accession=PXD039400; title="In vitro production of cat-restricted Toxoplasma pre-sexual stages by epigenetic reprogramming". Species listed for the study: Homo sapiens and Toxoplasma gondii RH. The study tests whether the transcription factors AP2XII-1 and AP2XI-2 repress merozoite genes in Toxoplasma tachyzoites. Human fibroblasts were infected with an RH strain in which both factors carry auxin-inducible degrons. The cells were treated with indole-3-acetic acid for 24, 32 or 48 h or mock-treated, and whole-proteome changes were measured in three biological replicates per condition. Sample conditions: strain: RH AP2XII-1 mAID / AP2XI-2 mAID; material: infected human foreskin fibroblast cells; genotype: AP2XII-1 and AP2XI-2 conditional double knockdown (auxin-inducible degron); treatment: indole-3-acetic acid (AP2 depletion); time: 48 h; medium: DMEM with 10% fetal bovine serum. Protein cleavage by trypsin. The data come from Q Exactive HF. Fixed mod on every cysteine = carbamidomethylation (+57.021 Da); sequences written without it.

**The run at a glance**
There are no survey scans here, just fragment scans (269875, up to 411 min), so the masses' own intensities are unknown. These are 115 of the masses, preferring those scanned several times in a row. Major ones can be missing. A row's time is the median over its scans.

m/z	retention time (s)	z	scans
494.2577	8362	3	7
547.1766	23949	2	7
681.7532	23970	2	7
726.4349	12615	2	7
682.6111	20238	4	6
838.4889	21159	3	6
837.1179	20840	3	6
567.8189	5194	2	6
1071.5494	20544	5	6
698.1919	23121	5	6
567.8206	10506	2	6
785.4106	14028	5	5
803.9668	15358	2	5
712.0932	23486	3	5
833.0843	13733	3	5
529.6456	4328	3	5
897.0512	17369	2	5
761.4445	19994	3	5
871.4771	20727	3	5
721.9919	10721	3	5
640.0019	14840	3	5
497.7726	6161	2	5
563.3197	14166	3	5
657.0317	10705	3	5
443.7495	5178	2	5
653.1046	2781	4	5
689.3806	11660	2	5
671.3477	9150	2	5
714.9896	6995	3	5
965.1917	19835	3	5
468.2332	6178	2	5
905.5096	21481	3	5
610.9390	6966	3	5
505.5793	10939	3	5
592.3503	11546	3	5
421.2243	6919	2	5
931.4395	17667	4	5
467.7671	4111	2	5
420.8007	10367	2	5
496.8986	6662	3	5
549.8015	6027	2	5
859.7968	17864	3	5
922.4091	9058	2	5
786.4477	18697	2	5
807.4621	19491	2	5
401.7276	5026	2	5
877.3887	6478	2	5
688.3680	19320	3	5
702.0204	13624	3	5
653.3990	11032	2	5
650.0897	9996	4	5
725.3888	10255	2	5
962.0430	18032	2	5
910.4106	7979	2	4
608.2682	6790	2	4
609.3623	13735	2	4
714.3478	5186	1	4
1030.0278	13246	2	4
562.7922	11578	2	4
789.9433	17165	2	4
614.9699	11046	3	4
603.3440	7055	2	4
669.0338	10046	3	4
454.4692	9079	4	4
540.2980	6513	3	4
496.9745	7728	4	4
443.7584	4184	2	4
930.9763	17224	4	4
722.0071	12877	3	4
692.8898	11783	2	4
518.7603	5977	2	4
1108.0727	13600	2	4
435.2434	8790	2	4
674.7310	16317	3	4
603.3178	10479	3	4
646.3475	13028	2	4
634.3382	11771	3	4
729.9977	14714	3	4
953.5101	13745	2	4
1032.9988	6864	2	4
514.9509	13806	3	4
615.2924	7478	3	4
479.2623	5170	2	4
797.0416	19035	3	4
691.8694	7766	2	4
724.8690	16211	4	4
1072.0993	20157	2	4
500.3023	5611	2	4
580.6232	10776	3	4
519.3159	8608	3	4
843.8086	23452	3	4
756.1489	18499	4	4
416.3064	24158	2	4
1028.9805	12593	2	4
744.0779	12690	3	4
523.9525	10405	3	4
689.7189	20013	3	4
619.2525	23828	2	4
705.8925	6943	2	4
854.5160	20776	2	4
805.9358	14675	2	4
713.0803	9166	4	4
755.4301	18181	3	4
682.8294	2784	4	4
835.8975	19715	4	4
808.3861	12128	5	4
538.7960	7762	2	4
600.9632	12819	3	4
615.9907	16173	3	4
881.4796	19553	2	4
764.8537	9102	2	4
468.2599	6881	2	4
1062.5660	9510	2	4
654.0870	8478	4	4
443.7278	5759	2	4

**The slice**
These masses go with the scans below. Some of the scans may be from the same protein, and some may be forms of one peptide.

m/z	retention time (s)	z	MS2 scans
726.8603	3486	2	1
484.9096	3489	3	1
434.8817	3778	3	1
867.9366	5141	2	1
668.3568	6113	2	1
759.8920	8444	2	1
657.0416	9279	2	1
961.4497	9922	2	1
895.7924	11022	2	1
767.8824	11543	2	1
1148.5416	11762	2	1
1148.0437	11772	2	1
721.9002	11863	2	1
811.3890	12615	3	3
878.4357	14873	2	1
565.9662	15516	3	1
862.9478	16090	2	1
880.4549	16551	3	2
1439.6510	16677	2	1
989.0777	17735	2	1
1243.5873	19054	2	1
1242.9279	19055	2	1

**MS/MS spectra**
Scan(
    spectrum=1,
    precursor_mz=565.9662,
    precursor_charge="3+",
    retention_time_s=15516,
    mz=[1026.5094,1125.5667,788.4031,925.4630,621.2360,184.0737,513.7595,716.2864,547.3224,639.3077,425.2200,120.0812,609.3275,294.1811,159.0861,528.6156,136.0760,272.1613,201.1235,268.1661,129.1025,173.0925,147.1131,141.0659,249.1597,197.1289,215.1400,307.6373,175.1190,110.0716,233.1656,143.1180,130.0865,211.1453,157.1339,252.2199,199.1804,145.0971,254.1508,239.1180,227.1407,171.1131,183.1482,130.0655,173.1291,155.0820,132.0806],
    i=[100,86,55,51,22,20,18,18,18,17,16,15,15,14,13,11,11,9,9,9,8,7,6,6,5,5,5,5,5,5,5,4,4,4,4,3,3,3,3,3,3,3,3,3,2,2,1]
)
Possible sequences: {"ADITAVVTHSLYMFK": "confident"}
Source protein: DNA topoisomerase (TGVEG_264450, V4YZV7, Toxoplasma gondii)
Explained peaks: 110.07 is immonium H | 120.08 is immonium F | 129.10 is y1-H2O | 130.09 is y1-NH3 | 136.08 is immonium Y | 143.12 is int(AV-CO) | 145.10 is int(TA-CO) | 147.11 is y1 | 155.08 is int(TA-H2O) | 171.11 is int(AV) | 173.09 is int(TA) | 173.13 is int(VT-CO) | 197.13 is int(IT-H2O) | 201.12 is int(VT) | 215.14 is int(IT) | 272.16 is a3 | 294.18 is y2 | 425.22 is y3 | 513.76 is y8++ | 788.40 is y6 | 925.46 is y7 | 1026.51 is y8 | 1125.57 is y9

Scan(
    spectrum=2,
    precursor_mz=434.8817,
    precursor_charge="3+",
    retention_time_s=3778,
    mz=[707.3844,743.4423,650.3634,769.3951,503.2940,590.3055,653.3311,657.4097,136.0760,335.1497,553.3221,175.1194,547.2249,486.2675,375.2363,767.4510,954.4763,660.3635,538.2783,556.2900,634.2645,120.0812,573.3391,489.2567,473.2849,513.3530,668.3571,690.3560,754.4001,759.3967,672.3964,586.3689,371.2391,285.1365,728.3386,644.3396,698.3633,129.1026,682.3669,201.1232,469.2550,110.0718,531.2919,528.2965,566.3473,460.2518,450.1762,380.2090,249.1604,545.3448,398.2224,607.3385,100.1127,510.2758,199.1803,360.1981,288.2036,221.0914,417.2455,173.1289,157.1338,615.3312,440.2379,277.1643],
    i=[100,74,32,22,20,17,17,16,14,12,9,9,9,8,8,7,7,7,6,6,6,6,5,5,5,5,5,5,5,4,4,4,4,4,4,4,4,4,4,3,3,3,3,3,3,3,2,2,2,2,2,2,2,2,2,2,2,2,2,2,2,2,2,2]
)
Possible sequences: {"HFLASISPDCR": "probable"}
Source protein: DNA topoisomerase (TGVEG_264450, V4YZV7, Toxoplasma gondii)
Explained peaks: 110.07 is immonium H | 120.08 is immonium F | 175.12 is y1 | 285.14 is b2 | 335.15 is y2 | 380.21 is b3-H2O | 398.22 is b3 | 450.18 is y3 | 469.26 is b4 | 528.30 is a5 | 538.28 is b5-H2O | 547.22 is y4 | 556.29 is b5 | 634.26 is y5
Probably co-isolated: YGFQSLR, charge 2, m/z 435.73; its peaks: 221.09 is b2 | 288.20 is y2 | 375.24 is y3 | 503.29 is y4 | 650.36 is y5 | 707.38 is y6

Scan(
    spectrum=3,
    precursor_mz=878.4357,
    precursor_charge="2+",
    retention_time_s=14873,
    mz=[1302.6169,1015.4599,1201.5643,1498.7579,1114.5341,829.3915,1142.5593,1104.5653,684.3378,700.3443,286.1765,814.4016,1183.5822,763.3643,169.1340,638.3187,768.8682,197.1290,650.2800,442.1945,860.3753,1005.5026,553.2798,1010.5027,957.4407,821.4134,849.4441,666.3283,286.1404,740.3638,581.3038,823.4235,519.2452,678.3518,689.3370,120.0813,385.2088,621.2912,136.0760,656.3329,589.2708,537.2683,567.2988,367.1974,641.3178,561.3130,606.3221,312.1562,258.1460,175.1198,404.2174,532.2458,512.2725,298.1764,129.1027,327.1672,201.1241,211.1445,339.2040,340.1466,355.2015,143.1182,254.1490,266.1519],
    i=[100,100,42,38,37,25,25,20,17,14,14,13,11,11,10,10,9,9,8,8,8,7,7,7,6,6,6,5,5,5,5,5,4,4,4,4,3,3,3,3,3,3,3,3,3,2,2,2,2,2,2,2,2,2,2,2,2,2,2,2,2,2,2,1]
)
Possible sequences: {"GISPVTSVWEFSGSFR": "probable"}
Source protein: DNA topoisomerase (TGVEG_264450, V4YZV7, Toxoplasma gondii)
Explained peaks: 120.08 is immonium F | 143.12 is a2 | 169.13 is int(PV-CO) | 175.12 is y1 | 197.13 is int(PV) | 201.12 is int(IS) | 258.15 is b3 | 298.18 is int(ISP) | 355.20 is b4 | 385.21 is int(SPVT) | 553.28 is y5 | 700.34 is y6 | 829.39 is y7 | 1015.46 is y8 | 1114.53 is y9 | 1201.56 is y10 | 1302.62 is y11 | 1498.76 is y13

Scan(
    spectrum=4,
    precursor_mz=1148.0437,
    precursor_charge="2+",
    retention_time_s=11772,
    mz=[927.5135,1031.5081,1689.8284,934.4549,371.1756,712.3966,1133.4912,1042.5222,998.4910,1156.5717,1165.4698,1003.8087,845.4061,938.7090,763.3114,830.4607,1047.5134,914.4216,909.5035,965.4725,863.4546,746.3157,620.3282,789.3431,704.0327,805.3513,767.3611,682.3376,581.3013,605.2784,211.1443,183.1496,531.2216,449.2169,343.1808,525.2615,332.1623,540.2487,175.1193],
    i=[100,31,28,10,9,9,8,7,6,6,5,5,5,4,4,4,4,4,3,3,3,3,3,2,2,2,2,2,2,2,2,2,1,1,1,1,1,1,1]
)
Possible sequences: {"SFPLCPLCYNDPPLEGSVTK picked at isotope +1": "probable"}
Source protein: DNA topoisomerase (TGVEG_264450, V4YZV7, Toxoplasma gondii)
Explained peaks: 183.15 is int(PL-CO) | 211.14 is int(PL) | 332.16 is b3 | 371.18 is int(PLC) | 605.28 is b5 | 620.33 is y6 | 763.31 is int(PLCYND) | 830.46 is y8 | 845.41 is y15++ | 909.50 is y9-H2O | 927.51 is y9 | 1042.52 is y10 | 1156.57 is y11 | 1689.83 is y15

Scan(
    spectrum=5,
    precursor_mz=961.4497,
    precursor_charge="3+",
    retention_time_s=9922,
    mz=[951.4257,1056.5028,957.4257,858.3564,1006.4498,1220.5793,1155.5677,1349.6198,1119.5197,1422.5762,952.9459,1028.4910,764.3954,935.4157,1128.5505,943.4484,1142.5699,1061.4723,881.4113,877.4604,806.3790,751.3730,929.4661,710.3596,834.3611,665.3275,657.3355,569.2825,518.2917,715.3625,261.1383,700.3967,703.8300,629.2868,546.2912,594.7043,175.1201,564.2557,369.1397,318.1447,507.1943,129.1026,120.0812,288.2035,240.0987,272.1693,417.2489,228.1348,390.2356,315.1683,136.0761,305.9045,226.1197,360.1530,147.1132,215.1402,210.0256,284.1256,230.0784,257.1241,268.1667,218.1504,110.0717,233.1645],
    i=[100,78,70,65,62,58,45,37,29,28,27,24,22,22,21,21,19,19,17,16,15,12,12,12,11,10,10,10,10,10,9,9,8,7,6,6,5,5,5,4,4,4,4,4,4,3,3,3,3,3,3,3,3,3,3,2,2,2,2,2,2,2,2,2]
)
Possible sequences: {"VHSSPNIHSFETGEGSTGRNDGSRTPR": "unlikely"}
Explained peaks: 110.07 is immonium H | 120.08 is immonium F | 175.12 is y1 | 272.17 is y2

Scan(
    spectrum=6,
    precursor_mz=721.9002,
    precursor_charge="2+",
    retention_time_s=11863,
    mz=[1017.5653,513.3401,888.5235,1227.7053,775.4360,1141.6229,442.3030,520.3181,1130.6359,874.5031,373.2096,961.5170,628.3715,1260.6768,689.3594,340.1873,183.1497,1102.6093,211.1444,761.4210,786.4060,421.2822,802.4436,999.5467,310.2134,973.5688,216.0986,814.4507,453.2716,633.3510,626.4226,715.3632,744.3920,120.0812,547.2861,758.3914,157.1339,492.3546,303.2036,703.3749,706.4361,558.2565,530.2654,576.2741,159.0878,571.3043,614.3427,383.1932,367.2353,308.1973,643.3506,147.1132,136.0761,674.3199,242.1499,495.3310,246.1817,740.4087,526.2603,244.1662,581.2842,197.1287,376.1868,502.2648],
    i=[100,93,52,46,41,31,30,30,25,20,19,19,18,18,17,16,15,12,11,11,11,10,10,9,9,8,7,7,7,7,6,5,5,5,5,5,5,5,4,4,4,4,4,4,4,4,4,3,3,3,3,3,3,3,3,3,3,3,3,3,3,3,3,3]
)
Possible sequences: {"TNPIELFDAPVVK": "confident"}
Source protein: DNA topoisomerase (TGVEG_264450, V4YZV7, Toxoplasma gondii)
Explained peaks: 120.08 is immonium F | 147.11 is y1 | 183.15 is int(PI-CO) | 197.13 is int(PV) | 211.14 is int(PI) | 216.10 is b2 | 246.18 is y2 | 340.19 is int(PIE) | 367.24 is int(APVV) | 376.19 is int(LFD) | 383.19 is int(DAPV) | 442.30 is y4 | 453.27 is int(PIEL) | 513.34 is y5 | 628.37 is y6 | 715.36 is int(PIELFD) | 775.44 is y7 | 888.52 is y8 | 999.55 is y9-H2O | 1017.57 is y9 | 1227.71 is y11

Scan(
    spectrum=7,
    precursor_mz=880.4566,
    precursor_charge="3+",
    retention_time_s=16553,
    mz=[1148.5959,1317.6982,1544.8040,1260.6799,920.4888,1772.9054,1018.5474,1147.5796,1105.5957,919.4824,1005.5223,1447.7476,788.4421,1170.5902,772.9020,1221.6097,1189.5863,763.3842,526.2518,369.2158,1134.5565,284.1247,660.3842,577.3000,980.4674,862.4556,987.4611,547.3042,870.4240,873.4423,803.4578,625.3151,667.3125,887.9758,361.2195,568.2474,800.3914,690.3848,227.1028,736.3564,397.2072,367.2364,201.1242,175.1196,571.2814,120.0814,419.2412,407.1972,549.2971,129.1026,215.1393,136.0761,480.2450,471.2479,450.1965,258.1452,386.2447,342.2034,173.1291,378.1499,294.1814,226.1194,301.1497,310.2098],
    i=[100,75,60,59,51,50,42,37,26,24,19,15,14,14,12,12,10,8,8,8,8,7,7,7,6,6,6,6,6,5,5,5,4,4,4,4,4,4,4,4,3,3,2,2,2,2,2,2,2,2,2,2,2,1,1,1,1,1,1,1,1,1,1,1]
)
Possible sequences: {"ISVGSGQTHPPPFLSESDLLGLMEK": "probable"}
Source protein: DNA topoisomerase (TGVEG_264450, V4YZV7, Toxoplasma gondii)
Explained peaks: 120.08 is immonium F | 129.10 is y1-H2O | 173.13 is a2 | 201.12 is b2 | 258.15 is y2-H2O | 407.20 is y3 | 571.28 is b12-NH3++ | 577.30 is y5 | 690.38 is y6 | 803.46 is y7 | 1005.52 is y9 | 1134.56 is y10 | 1170.59 is y22++ | 1221.61 is y11 | 1772.91 is y16
Probably co-isolated: TLPEGIEVMQLWSVR, charge 2, m/z 879.47; its peaks: 175.12 is y1 | 215.14 is b2 | 361.22 is y3 | 660.38 is y5 | 788.44 is y6 | 919.48 is y7 | 1018.55 is y8 | 1260.68 is y10 | 1317.70 is y11

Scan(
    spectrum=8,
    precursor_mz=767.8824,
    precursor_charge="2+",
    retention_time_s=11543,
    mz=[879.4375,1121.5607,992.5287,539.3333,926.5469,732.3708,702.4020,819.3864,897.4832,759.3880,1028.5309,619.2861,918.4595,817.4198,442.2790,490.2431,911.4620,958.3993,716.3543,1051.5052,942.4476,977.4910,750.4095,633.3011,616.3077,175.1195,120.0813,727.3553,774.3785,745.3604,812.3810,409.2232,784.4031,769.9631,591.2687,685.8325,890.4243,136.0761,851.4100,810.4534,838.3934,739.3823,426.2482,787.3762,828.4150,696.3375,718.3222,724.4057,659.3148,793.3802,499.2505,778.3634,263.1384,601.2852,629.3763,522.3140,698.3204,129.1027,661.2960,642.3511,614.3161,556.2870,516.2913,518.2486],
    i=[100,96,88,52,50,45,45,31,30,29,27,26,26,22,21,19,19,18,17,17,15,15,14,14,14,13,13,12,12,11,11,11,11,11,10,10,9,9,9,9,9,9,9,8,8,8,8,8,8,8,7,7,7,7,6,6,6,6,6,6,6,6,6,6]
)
Possible sequences: {"VGEQELFLEWER": "confident"}
Source protein: DNA topoisomerase (TGVEG_264450, V4YZV7, Toxoplasma gondii)
Explained peaks: 120.08 is immonium F | 129.10 is a2 | 175.12 is y1 | 490.24 is y3 | 616.31 is y9-H2O++ | 619.29 is y4 | 732.37 is y5 | 879.44 is y6 | 992.53 is y7 | 1121.56 is y8

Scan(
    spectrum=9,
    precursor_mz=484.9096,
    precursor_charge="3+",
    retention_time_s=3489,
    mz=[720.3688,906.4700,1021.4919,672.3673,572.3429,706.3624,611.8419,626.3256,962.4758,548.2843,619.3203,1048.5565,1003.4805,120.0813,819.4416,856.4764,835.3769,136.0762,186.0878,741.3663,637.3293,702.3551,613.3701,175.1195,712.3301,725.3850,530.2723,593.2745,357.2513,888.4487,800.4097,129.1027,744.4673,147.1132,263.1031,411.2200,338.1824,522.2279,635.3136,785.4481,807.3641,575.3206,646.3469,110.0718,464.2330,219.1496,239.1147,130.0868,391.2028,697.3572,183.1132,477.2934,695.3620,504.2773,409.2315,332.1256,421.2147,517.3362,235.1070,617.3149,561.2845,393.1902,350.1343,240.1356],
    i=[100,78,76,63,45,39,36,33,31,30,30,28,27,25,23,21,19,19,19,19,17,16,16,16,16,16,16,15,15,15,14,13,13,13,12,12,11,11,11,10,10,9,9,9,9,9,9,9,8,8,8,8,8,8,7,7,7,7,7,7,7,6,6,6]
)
Possible sequences: {"GQVFDSVTAHTYK": "confident"}
Source protein: DNA topoisomerase (TGVEG_264450, V4YZV7, Toxoplasma gondii)
Explained peaks: 110.07 is immonium H | 120.08 is immonium F | 129.10 is y1-H2O | 130.09 is y1-NH3 | 136.08 is immonium Y | 147.11 is y1 | 186.09 is b2 | 235.11 is int(FD-CO) | 239.11 is int(HT) | 263.10 is int(FD) | 332.13 is int(FDS-H2O) | 350.13 is int(FDS) | 411.22 is y3 | 530.27 is y4-H2O | 548.28 is y4 | 619.32 is y5 | 702.36 is y6-H2O | 720.37 is y6 | 819.44 is y7 | 906.47 is y8 | 1003.48 is y9-H2O | 1021.49 is y9

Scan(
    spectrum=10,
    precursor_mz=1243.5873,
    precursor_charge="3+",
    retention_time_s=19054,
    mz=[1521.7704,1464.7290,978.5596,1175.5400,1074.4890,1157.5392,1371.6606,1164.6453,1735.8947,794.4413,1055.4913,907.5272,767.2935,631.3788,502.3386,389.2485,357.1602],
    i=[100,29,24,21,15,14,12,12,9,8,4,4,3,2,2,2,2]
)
Possible sequences: {"DGVDAGDHPPITPVCSATEADVGGGDAWALYELITR picked at isotope +3": "probable"}
Source protein: DNA topoisomerase (TGVEG_264450, V4YZV7, Toxoplasma gondii)
Explained peaks: 357.16 is int(PVC) | 389.25 is y3 | 502.34 is y4 | 631.38 is y5 | 767.29 is b8 | 794.44 is y6 | 907.53 is y7 | 978.56 is y8 | 1074.49 is b11 | 1157.54 is b12-H2O | 1164.65 is y9 | 1175.54 is b12 | 1371.66 is b14 | 1464.73 is y13 | 1521.77 is y14 | 1735.89 is y16

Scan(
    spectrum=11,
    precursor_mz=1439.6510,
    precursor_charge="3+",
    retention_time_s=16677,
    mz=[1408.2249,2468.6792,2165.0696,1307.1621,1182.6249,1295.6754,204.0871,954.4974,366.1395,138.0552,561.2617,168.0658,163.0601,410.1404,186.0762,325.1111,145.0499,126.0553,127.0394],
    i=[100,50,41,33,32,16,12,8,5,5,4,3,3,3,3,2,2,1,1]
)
Possible sequences: none found

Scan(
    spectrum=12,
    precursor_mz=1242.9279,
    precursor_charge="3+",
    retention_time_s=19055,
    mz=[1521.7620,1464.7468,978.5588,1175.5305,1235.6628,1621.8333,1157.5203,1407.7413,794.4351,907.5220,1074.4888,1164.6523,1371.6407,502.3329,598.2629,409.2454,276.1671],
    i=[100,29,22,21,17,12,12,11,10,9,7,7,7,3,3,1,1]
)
Possible sequences: {"DGVDAGDHPPITPVCSATEADVGGGDAWALYELITR picked at isotope +1": "probable"}
Source protein: DNA topoisomerase (TGVEG_264450, V4YZV7, Toxoplasma gondii)
Explained peaks: 276.17 is y2 | 409.25 is int(PPIT) | 502.33 is y4 | 794.44 is y6 | 907.52 is y7 | 978.56 is y8 | 1074.49 is b11 | 1157.52 is b12-H2O | 1164.65 is y9 | 1175.53 is b12 | 1235.66 is y10 | 1371.64 is b14 | 1407.74 is y12 | 1464.75 is y13 | 1521.76 is y14

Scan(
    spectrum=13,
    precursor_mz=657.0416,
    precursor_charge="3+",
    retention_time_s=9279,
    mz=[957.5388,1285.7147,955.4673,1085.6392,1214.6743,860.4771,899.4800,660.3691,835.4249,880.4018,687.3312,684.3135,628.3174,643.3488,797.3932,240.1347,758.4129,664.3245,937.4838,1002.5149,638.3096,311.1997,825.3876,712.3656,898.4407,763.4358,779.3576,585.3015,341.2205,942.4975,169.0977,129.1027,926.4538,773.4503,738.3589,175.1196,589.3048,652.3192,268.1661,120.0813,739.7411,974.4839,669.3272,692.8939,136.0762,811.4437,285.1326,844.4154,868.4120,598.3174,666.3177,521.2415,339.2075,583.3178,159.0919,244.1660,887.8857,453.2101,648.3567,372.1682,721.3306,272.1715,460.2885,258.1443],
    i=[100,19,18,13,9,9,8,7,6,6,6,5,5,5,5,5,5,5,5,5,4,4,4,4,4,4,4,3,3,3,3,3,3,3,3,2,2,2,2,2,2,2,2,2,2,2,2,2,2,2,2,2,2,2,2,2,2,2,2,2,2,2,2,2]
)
Possible sequences: {"APAVLMVAEKPSIAETIAR picked at isotope +2": "confident"}
Source protein: DNA topoisomerase (TGVEG_264450, V4YZV7, Toxoplasma gondii)
Explained peaks: 169.10 is b2 | 175.12 is y1 | 240.13 is b3 | 258.14 is int(EK) | 268.17 is int(PAV) | 339.21 is b4 | 460.29 is y4 | 660.37 is y6 | 692.89 is y13++ | 758.41 is y14++ | 773.45 is y7 | 860.48 is y8 | 957.54 is y9 | 1085.64 is y10 | 1214.67 is y11 | 1285.71 is y12

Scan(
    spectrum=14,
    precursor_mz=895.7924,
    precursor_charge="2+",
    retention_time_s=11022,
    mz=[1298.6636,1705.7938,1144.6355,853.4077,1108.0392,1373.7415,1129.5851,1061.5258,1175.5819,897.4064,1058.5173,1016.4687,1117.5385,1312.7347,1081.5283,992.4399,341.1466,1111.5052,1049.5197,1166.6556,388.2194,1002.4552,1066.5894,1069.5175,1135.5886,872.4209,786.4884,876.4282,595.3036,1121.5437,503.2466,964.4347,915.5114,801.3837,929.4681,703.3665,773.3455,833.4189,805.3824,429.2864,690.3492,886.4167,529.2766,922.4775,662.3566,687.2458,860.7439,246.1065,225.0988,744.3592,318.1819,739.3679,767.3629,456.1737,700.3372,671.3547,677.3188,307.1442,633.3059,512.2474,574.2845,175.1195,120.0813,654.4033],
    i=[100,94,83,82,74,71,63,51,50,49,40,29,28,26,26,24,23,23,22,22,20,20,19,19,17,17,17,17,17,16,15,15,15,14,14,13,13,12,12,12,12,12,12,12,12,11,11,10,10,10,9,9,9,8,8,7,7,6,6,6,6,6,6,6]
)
Possible sequences: unknown

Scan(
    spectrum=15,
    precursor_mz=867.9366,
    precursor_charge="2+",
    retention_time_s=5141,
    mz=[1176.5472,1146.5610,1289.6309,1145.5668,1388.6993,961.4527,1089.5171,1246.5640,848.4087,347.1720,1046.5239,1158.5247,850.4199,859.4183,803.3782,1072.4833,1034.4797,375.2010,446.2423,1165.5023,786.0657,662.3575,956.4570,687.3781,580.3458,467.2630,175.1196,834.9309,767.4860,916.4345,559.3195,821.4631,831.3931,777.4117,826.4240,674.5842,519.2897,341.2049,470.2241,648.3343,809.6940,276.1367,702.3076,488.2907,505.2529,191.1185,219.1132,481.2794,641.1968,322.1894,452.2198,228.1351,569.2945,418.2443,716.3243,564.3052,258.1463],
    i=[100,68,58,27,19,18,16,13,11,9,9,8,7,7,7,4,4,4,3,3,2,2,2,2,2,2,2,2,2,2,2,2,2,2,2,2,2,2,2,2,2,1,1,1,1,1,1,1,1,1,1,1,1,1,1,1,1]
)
Possible sequences: {"AFQVISQNCQALAER": "confident"}
Source protein: Replication factor-a protein 1 (Rpa1) subfamily protein (BN1205_061220, V4Z6E7, Toxoplasma gondii)
Explained peaks: 175.12 is y1 | 191.12 is a2 | 219.11 is b2 | 228.14 is int(QV) | 276.14 is int(FQ) | 347.17 is b3 | 375.20 is y3 | 418.24 is a4 | 446.24 is b4 | 488.29 is y4 | 559.32 is b5 | 687.38 is y6 | 859.42 is prec-NH3++ | 961.45 is y8 | 1072.48 is y9-NH3 | 1089.52 is y9 | 1158.52 is b10-H2O | 1176.55 is b10 | 1289.63 is y11 | 1388.70 is y12

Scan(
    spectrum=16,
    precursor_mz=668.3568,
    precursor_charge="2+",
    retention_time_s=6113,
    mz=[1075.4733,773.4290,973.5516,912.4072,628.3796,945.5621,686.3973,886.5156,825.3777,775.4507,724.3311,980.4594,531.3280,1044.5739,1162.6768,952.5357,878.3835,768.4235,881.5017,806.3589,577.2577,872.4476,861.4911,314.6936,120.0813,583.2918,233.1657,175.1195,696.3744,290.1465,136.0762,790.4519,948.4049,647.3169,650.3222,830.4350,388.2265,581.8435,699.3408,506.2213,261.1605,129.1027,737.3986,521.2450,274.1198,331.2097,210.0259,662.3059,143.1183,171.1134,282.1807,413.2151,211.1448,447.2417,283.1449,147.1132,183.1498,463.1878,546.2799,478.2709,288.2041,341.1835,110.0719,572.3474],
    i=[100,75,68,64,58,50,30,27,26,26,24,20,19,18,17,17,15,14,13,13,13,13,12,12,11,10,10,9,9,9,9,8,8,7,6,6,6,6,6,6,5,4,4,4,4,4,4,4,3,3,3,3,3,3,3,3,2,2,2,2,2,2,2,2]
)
Possible sequences: {"GSFASLSGGGLAVGR": "confident"}
Source protein: Replication factor-a protein 1 (Rpa1) subfamily protein (BN1205_061220, V4Z6E7, Toxoplasma gondii)
Explained peaks: 120.08 is immonium F | 175.12 is y1 | 274.12 is b3-H2O | 331.21 is y3 | 478.27 is y11-H2O++ | 572.35 is y6 | 650.32 is b7 | 686.40 is y8 | 773.43 is y9 | 886.52 is y10 | 973.55 is y11 | 1044.57 is y12
Probably co-isolated: LFYSTFATDDR, charge 2, m/z 668.32; its peaks: 261.16 is b2 | 290.15 is y2 | 506.22 is y4 | 577.26 is y5 | 724.33 is y6 | 825.38 is y7 | 912.41 is y8 | 1075.47 is y9

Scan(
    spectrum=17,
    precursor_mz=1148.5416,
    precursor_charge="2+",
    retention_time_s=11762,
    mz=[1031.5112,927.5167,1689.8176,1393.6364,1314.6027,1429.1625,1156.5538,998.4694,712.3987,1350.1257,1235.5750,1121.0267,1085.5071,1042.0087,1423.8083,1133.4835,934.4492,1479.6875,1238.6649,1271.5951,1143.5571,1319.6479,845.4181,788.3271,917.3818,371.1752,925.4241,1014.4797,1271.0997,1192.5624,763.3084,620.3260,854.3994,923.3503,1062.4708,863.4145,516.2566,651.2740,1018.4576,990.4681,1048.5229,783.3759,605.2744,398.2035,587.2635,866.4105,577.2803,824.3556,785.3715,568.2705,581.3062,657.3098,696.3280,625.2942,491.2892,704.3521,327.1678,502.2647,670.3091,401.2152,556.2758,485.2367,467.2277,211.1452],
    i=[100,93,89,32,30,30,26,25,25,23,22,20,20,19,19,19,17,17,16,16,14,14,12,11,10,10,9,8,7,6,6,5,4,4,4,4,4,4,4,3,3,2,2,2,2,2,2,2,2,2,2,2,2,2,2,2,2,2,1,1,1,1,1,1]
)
Possible sequences: {"SFPLCPLCYNDPPLEGSVTK picked at isotope +2": "probable"}
Source protein: DNA topoisomerase (TGVEG_264450, V4YZV7, Toxoplasma gondii)
Explained peaks: 371.18 is int(PLC) | 491.29 is y5 | 577.28 is a5 | 587.26 is b5-H2O | 605.27 is b5 | 620.33 is y6 | 763.31 is int(PLCYND) | 845.42 is y15++ | 925.42 is y16++ | 927.52 is y9 | 1319.65 is y12 | 1479.69 is y13 | 1689.82 is y15

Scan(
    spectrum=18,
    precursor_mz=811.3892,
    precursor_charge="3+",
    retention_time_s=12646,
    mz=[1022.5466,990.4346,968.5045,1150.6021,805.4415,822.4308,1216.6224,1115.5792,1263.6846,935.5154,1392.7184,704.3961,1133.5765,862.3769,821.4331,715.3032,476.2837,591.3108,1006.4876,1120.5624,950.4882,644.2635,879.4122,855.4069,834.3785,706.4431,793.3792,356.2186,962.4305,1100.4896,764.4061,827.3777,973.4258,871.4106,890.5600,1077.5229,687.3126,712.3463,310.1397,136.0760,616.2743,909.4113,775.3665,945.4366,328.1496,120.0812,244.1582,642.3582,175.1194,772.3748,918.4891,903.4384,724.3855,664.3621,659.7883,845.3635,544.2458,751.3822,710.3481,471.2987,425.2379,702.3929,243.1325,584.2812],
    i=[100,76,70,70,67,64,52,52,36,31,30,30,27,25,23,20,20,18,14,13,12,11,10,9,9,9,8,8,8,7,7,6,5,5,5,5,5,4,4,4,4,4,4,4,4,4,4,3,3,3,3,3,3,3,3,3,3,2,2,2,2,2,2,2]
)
Possible sequences: {"YDDIHAFQPETFYTLDTSIR": "confident"}
Source protein: DNA topoisomerase (TGVEG_264450, V4YZV7, Toxoplasma gondii)
Explained peaks: 120.08 is immonium F | 136.08 is immonium Y | 175.12 is y1 | 310.14 is int(PET-H2O) | 328.15 is int(PET) | 476.28 is y4 | 544.25 is b9++ | 591.31 is y5 | 616.27 is a5 | 644.26 is b5 | 687.31 is a6 | 704.40 is y6 | 715.30 is b6 | 805.44 is y7 | 834.38 is a7 | 862.38 is b7 | 950.49 is y8-H2O | 968.50 is y8 | 990.43 is b8 | 1077.52 is y18++ | 1115.58 is y9 | 1216.62 is y10

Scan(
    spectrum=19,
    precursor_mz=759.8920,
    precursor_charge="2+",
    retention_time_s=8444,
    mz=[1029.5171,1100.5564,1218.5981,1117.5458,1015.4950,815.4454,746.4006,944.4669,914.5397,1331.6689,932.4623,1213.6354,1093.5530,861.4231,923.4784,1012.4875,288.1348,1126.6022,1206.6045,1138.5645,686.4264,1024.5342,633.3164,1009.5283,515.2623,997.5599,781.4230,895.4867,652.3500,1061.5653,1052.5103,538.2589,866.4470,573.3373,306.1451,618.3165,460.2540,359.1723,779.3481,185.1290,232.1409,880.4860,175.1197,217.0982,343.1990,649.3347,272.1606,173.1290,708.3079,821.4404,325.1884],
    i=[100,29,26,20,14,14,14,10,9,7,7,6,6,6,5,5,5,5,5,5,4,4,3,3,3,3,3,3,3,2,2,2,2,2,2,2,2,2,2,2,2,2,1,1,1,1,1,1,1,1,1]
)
Possible sequences: {"FSALAPADIQQAMR": "confident"}
Source protein: DNA topoisomerase (TGVEG_264450, V4YZV7, Toxoplasma gondii)
Explained peaks: 175.12 is y1 | 185.13 is int(AL) | 217.10 is b2-H2O | 272.16 is int(SAL) | 288.13 is b3-H2O | 306.15 is b3 | 343.20 is int(SALA) | 515.26 is y9++ | 633.32 is y5 | 746.40 is y6 | 861.42 is y7 | 932.46 is y8 | 1012.49 is y9-NH3 | 1029.52 is y9 | 1100.56 is y10 | 1213.64 is b12
Probably co-isolated: AAGEEM(ox)VELILDGR, charge 2, m/z 759.88; its peaks: 232.14 is y2 | 460.25 is y4 | 573.34 is y5 | 686.43 is y6 | 914.54 is y8 | 1061.57 is y9

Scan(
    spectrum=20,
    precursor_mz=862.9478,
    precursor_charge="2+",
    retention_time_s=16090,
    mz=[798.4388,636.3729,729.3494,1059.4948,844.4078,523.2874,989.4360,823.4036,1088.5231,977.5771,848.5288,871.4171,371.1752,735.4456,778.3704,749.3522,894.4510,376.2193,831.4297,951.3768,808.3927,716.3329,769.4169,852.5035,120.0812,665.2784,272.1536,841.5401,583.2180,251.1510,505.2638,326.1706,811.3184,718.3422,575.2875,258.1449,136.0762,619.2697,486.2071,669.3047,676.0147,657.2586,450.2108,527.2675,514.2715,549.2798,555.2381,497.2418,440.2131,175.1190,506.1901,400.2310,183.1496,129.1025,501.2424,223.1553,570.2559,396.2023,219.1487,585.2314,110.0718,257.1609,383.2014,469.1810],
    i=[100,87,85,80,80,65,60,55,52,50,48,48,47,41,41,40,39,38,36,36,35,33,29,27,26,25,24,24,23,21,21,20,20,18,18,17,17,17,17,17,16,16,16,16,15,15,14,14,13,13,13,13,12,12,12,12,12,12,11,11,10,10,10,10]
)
Possible sequences: {"CPLDNFELVLFTQK picked at isotope +1": "confident"}
Source protein: DNA topoisomerase (TGVEG_264450, V4YZV7, Toxoplasma gondii)
Explained peaks: 120.08 is immonium F | 129.10 is y1-H2O | 257.16 is y2-H2O | 258.14 is y2-NH3 | 326.17 is int(PLD) | 371.18 is b3 | 376.22 is y3 | 440.21 is int(PLDN) | 486.21 is b4 | 506.19 is int(DNFE) | 523.29 is y4 | 583.22 is b5-NH3 | 636.37 is y5 | 716.33 is int(PLDNFE) | 735.45 is y6 | 848.53 is y7 | 977.58 is y8 | 989.44 is b8 | 1088.52 is b9

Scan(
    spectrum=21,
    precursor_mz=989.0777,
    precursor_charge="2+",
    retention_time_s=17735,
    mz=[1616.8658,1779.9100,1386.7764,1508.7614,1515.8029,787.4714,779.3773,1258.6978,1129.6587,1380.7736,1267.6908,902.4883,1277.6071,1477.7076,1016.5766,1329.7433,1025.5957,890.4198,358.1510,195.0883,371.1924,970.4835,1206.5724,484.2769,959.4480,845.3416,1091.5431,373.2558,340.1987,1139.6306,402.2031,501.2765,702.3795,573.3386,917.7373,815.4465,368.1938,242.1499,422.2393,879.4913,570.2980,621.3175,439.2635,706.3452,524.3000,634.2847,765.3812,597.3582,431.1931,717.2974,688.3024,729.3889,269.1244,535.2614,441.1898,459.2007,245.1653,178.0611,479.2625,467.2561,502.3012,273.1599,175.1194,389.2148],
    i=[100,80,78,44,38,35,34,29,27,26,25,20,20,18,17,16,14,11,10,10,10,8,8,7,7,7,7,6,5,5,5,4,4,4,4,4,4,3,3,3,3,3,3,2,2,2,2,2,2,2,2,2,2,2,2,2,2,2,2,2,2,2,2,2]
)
Possible sequences: {"IQEIILGANPLLEAIGNAK": "confident"}
Source protein: Myosin H (BN1205_103120, B9PP83, Toxoplasma gondii)
Explained peaks: 242.15 is b2 | 371.19 is b3 | 389.21 is y4 | 467.26 is b4-NH3 | 484.28 is b4 | 502.30 is y5 | 573.34 is y6 | 597.36 is b5 | 702.38 is y7 | 815.45 is y8 | 1025.60 is y10 | 1139.63 is y11 | 1267.69 is y13 | 1380.77 is y14 | 1386.78 is b13-H2O

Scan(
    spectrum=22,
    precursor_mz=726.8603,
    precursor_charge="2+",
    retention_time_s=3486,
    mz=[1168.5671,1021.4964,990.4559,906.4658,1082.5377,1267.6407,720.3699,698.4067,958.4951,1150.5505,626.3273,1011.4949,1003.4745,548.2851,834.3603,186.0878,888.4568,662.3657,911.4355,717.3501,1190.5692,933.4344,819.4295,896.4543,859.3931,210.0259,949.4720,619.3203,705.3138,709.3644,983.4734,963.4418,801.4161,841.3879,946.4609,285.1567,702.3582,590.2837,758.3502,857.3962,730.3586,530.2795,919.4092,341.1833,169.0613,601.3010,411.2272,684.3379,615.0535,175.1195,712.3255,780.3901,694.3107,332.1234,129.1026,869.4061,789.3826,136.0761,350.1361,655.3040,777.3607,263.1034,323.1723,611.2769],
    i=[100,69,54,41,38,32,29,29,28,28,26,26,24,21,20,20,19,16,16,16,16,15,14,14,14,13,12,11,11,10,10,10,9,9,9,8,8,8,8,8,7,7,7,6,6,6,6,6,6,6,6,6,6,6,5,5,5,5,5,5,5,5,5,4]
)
Same neutral mass as scan 9, at another charge and at about the same time. Shared peaks include scan 9's b2, y3, y4, y5, y6, y7, y8 and y9.
Possible sequences: {"GQVFDSVTAHTYK": "confident"}
Source protein: DNA topoisomerase (TGVEG_264450, V4YZV7, Toxoplasma gondii)
Explained peaks: 129.10 is y1-H2O | 136.08 is immonium Y | 169.06 is b2-NH3 | 186.09 is b2 | 263.10 is int(FD) | 285.16 is b3 | 332.12 is int(FDS-H2O) | 350.14 is int(FDS) | 411.23 is y3 | 530.28 is y4-H2O | 548.29 is y4 | 619.32 is y5 | 702.36 is y6-H2O | 720.37 is y6 | 819.43 is y7 | 888.46 is y8-H2O | 906.47 is y8 | 1021.50 is y9 | 1150.55 is y10-H2O | 1168.57 is y10 | 1267.64 is y11

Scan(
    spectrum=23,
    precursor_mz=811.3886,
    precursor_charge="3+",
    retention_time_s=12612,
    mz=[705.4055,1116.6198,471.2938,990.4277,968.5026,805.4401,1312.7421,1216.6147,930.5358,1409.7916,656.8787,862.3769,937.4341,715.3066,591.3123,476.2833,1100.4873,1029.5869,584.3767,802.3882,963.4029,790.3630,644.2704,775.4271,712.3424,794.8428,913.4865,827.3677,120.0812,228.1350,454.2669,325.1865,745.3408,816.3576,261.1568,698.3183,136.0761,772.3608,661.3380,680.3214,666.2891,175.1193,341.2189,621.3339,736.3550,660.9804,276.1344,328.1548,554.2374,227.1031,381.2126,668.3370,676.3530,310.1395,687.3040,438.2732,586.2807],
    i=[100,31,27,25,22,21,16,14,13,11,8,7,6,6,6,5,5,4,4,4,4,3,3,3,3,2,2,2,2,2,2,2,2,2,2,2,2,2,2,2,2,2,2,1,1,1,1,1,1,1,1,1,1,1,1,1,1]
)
The same precursor as scan 18. Shared peaks include that scan's b7, b8, y1, y4, y5, y7, y8 and y10.
Possible sequences: {"YDDIHAFQPETFYTLDTSIR": "confident"}
Source protein: DNA topoisomerase (TGVEG_264450, V4YZV7, Toxoplasma gondii)
Explained peaks: 120.08 is immonium F | 136.08 is immonium Y | 175.12 is y1 | 476.28 is y4 | 591.31 is y5 | 644.27 is b5 | 715.31 is b6 | 805.44 is y7 | 862.38 is b7 | 968.50 is y8 | 990.43 is b8 | 1216.61 is y10

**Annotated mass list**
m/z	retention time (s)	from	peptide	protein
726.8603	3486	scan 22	GQVFDSVTAHTYK	DNA topoisomerase (V4YZV7)
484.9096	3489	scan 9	GQVFDSVTAHTYK	DNA topoisomerase (V4YZV7)
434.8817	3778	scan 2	HFLASISPDCR	DNA topoisomerase (V4YZV7)
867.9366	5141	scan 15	AFQVISQNCQALAER	Replication factor-a protein 1 (Rpa1) subfamily protein (V4Z6E7)
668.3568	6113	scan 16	GSFASLSGGGLAVGR	Replication factor-a protein 1 (Rpa1) subfamily protein (V4Z6E7)
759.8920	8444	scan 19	FSALAPADIQQAMR	DNA topoisomerase (V4YZV7)
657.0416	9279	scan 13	APAVLMVAEKPSIAETIAR picked at isotope +2	DNA topoisomerase (V4YZV7)
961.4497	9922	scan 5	VHSSPNIHSFETGEGSTGRNDGSRTPR (only a guess)	-
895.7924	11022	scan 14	unknown	-
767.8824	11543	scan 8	VGEQELFLEWER	DNA topoisomerase (V4YZV7)
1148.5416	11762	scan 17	SFPLCPLCYNDPPLEGSVTK picked at isotope +2	DNA topoisomerase (V4YZV7)
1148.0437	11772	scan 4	SFPLCPLCYNDPPLEGSVTK picked at isotope +1	DNA topoisomerase (V4YZV7)
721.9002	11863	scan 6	TNPIELFDAPVVK	DNA topoisomerase (V4YZV7)
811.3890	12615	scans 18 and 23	YDDIHAFQPETFYTLDTSIR	DNA topoisomerase (V4YZV7)
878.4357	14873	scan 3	GISPVTSVWEFSGSFR	DNA topoisomerase (V4YZV7)
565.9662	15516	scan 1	ADITAVVTHSLYMFK	DNA topoisomerase (V4YZV7)
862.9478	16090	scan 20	CPLDNFELVLFTQK picked at isotope +1	DNA topoisomerase (V4YZV7)
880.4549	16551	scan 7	ISVGSGQTHPPPFLSESDLLGLMEK	DNA topoisomerase (V4YZV7)
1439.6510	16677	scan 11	unknown	-
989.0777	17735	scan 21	IQEIILGANPLLEAIGNAK	Myosin H (B9PP83)
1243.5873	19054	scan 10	DGVDAGDHPPITPVCSATEADVGGGDAWALYELITR picked at isotope +3	DNA topoisomerase (V4YZV7)
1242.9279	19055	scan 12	DGVDAGDHPPITPVCSATEADVGGGDAWALYELITR picked at isotope +1	DNA topoisomerase (V4YZV7)

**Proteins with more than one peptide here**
- Scans 1, 2, 3, 4, 6, 7, 8, 9, 10, 12, 13, 17, 18, 19, 20, 22 and 23: 13 peptides of DNA topoisomerase (TGVEG_264450, V4YZV7, Toxoplasma gondii). These scans cover residues 2-20, 32-47, 77-89, 151-164, 228-272, 379-425, 480-504, 575-589, 665-678 and 682-701 of its 852 residues.
- Scans 15 and 16: 2 peptides of Replication factor-a protein 1 (Rpa1) subfamily protein (BN1205_061220, V4Z6E7, Toxoplasma gondii). These scans cover residues 203-217 and 705-719 of its 914 residues.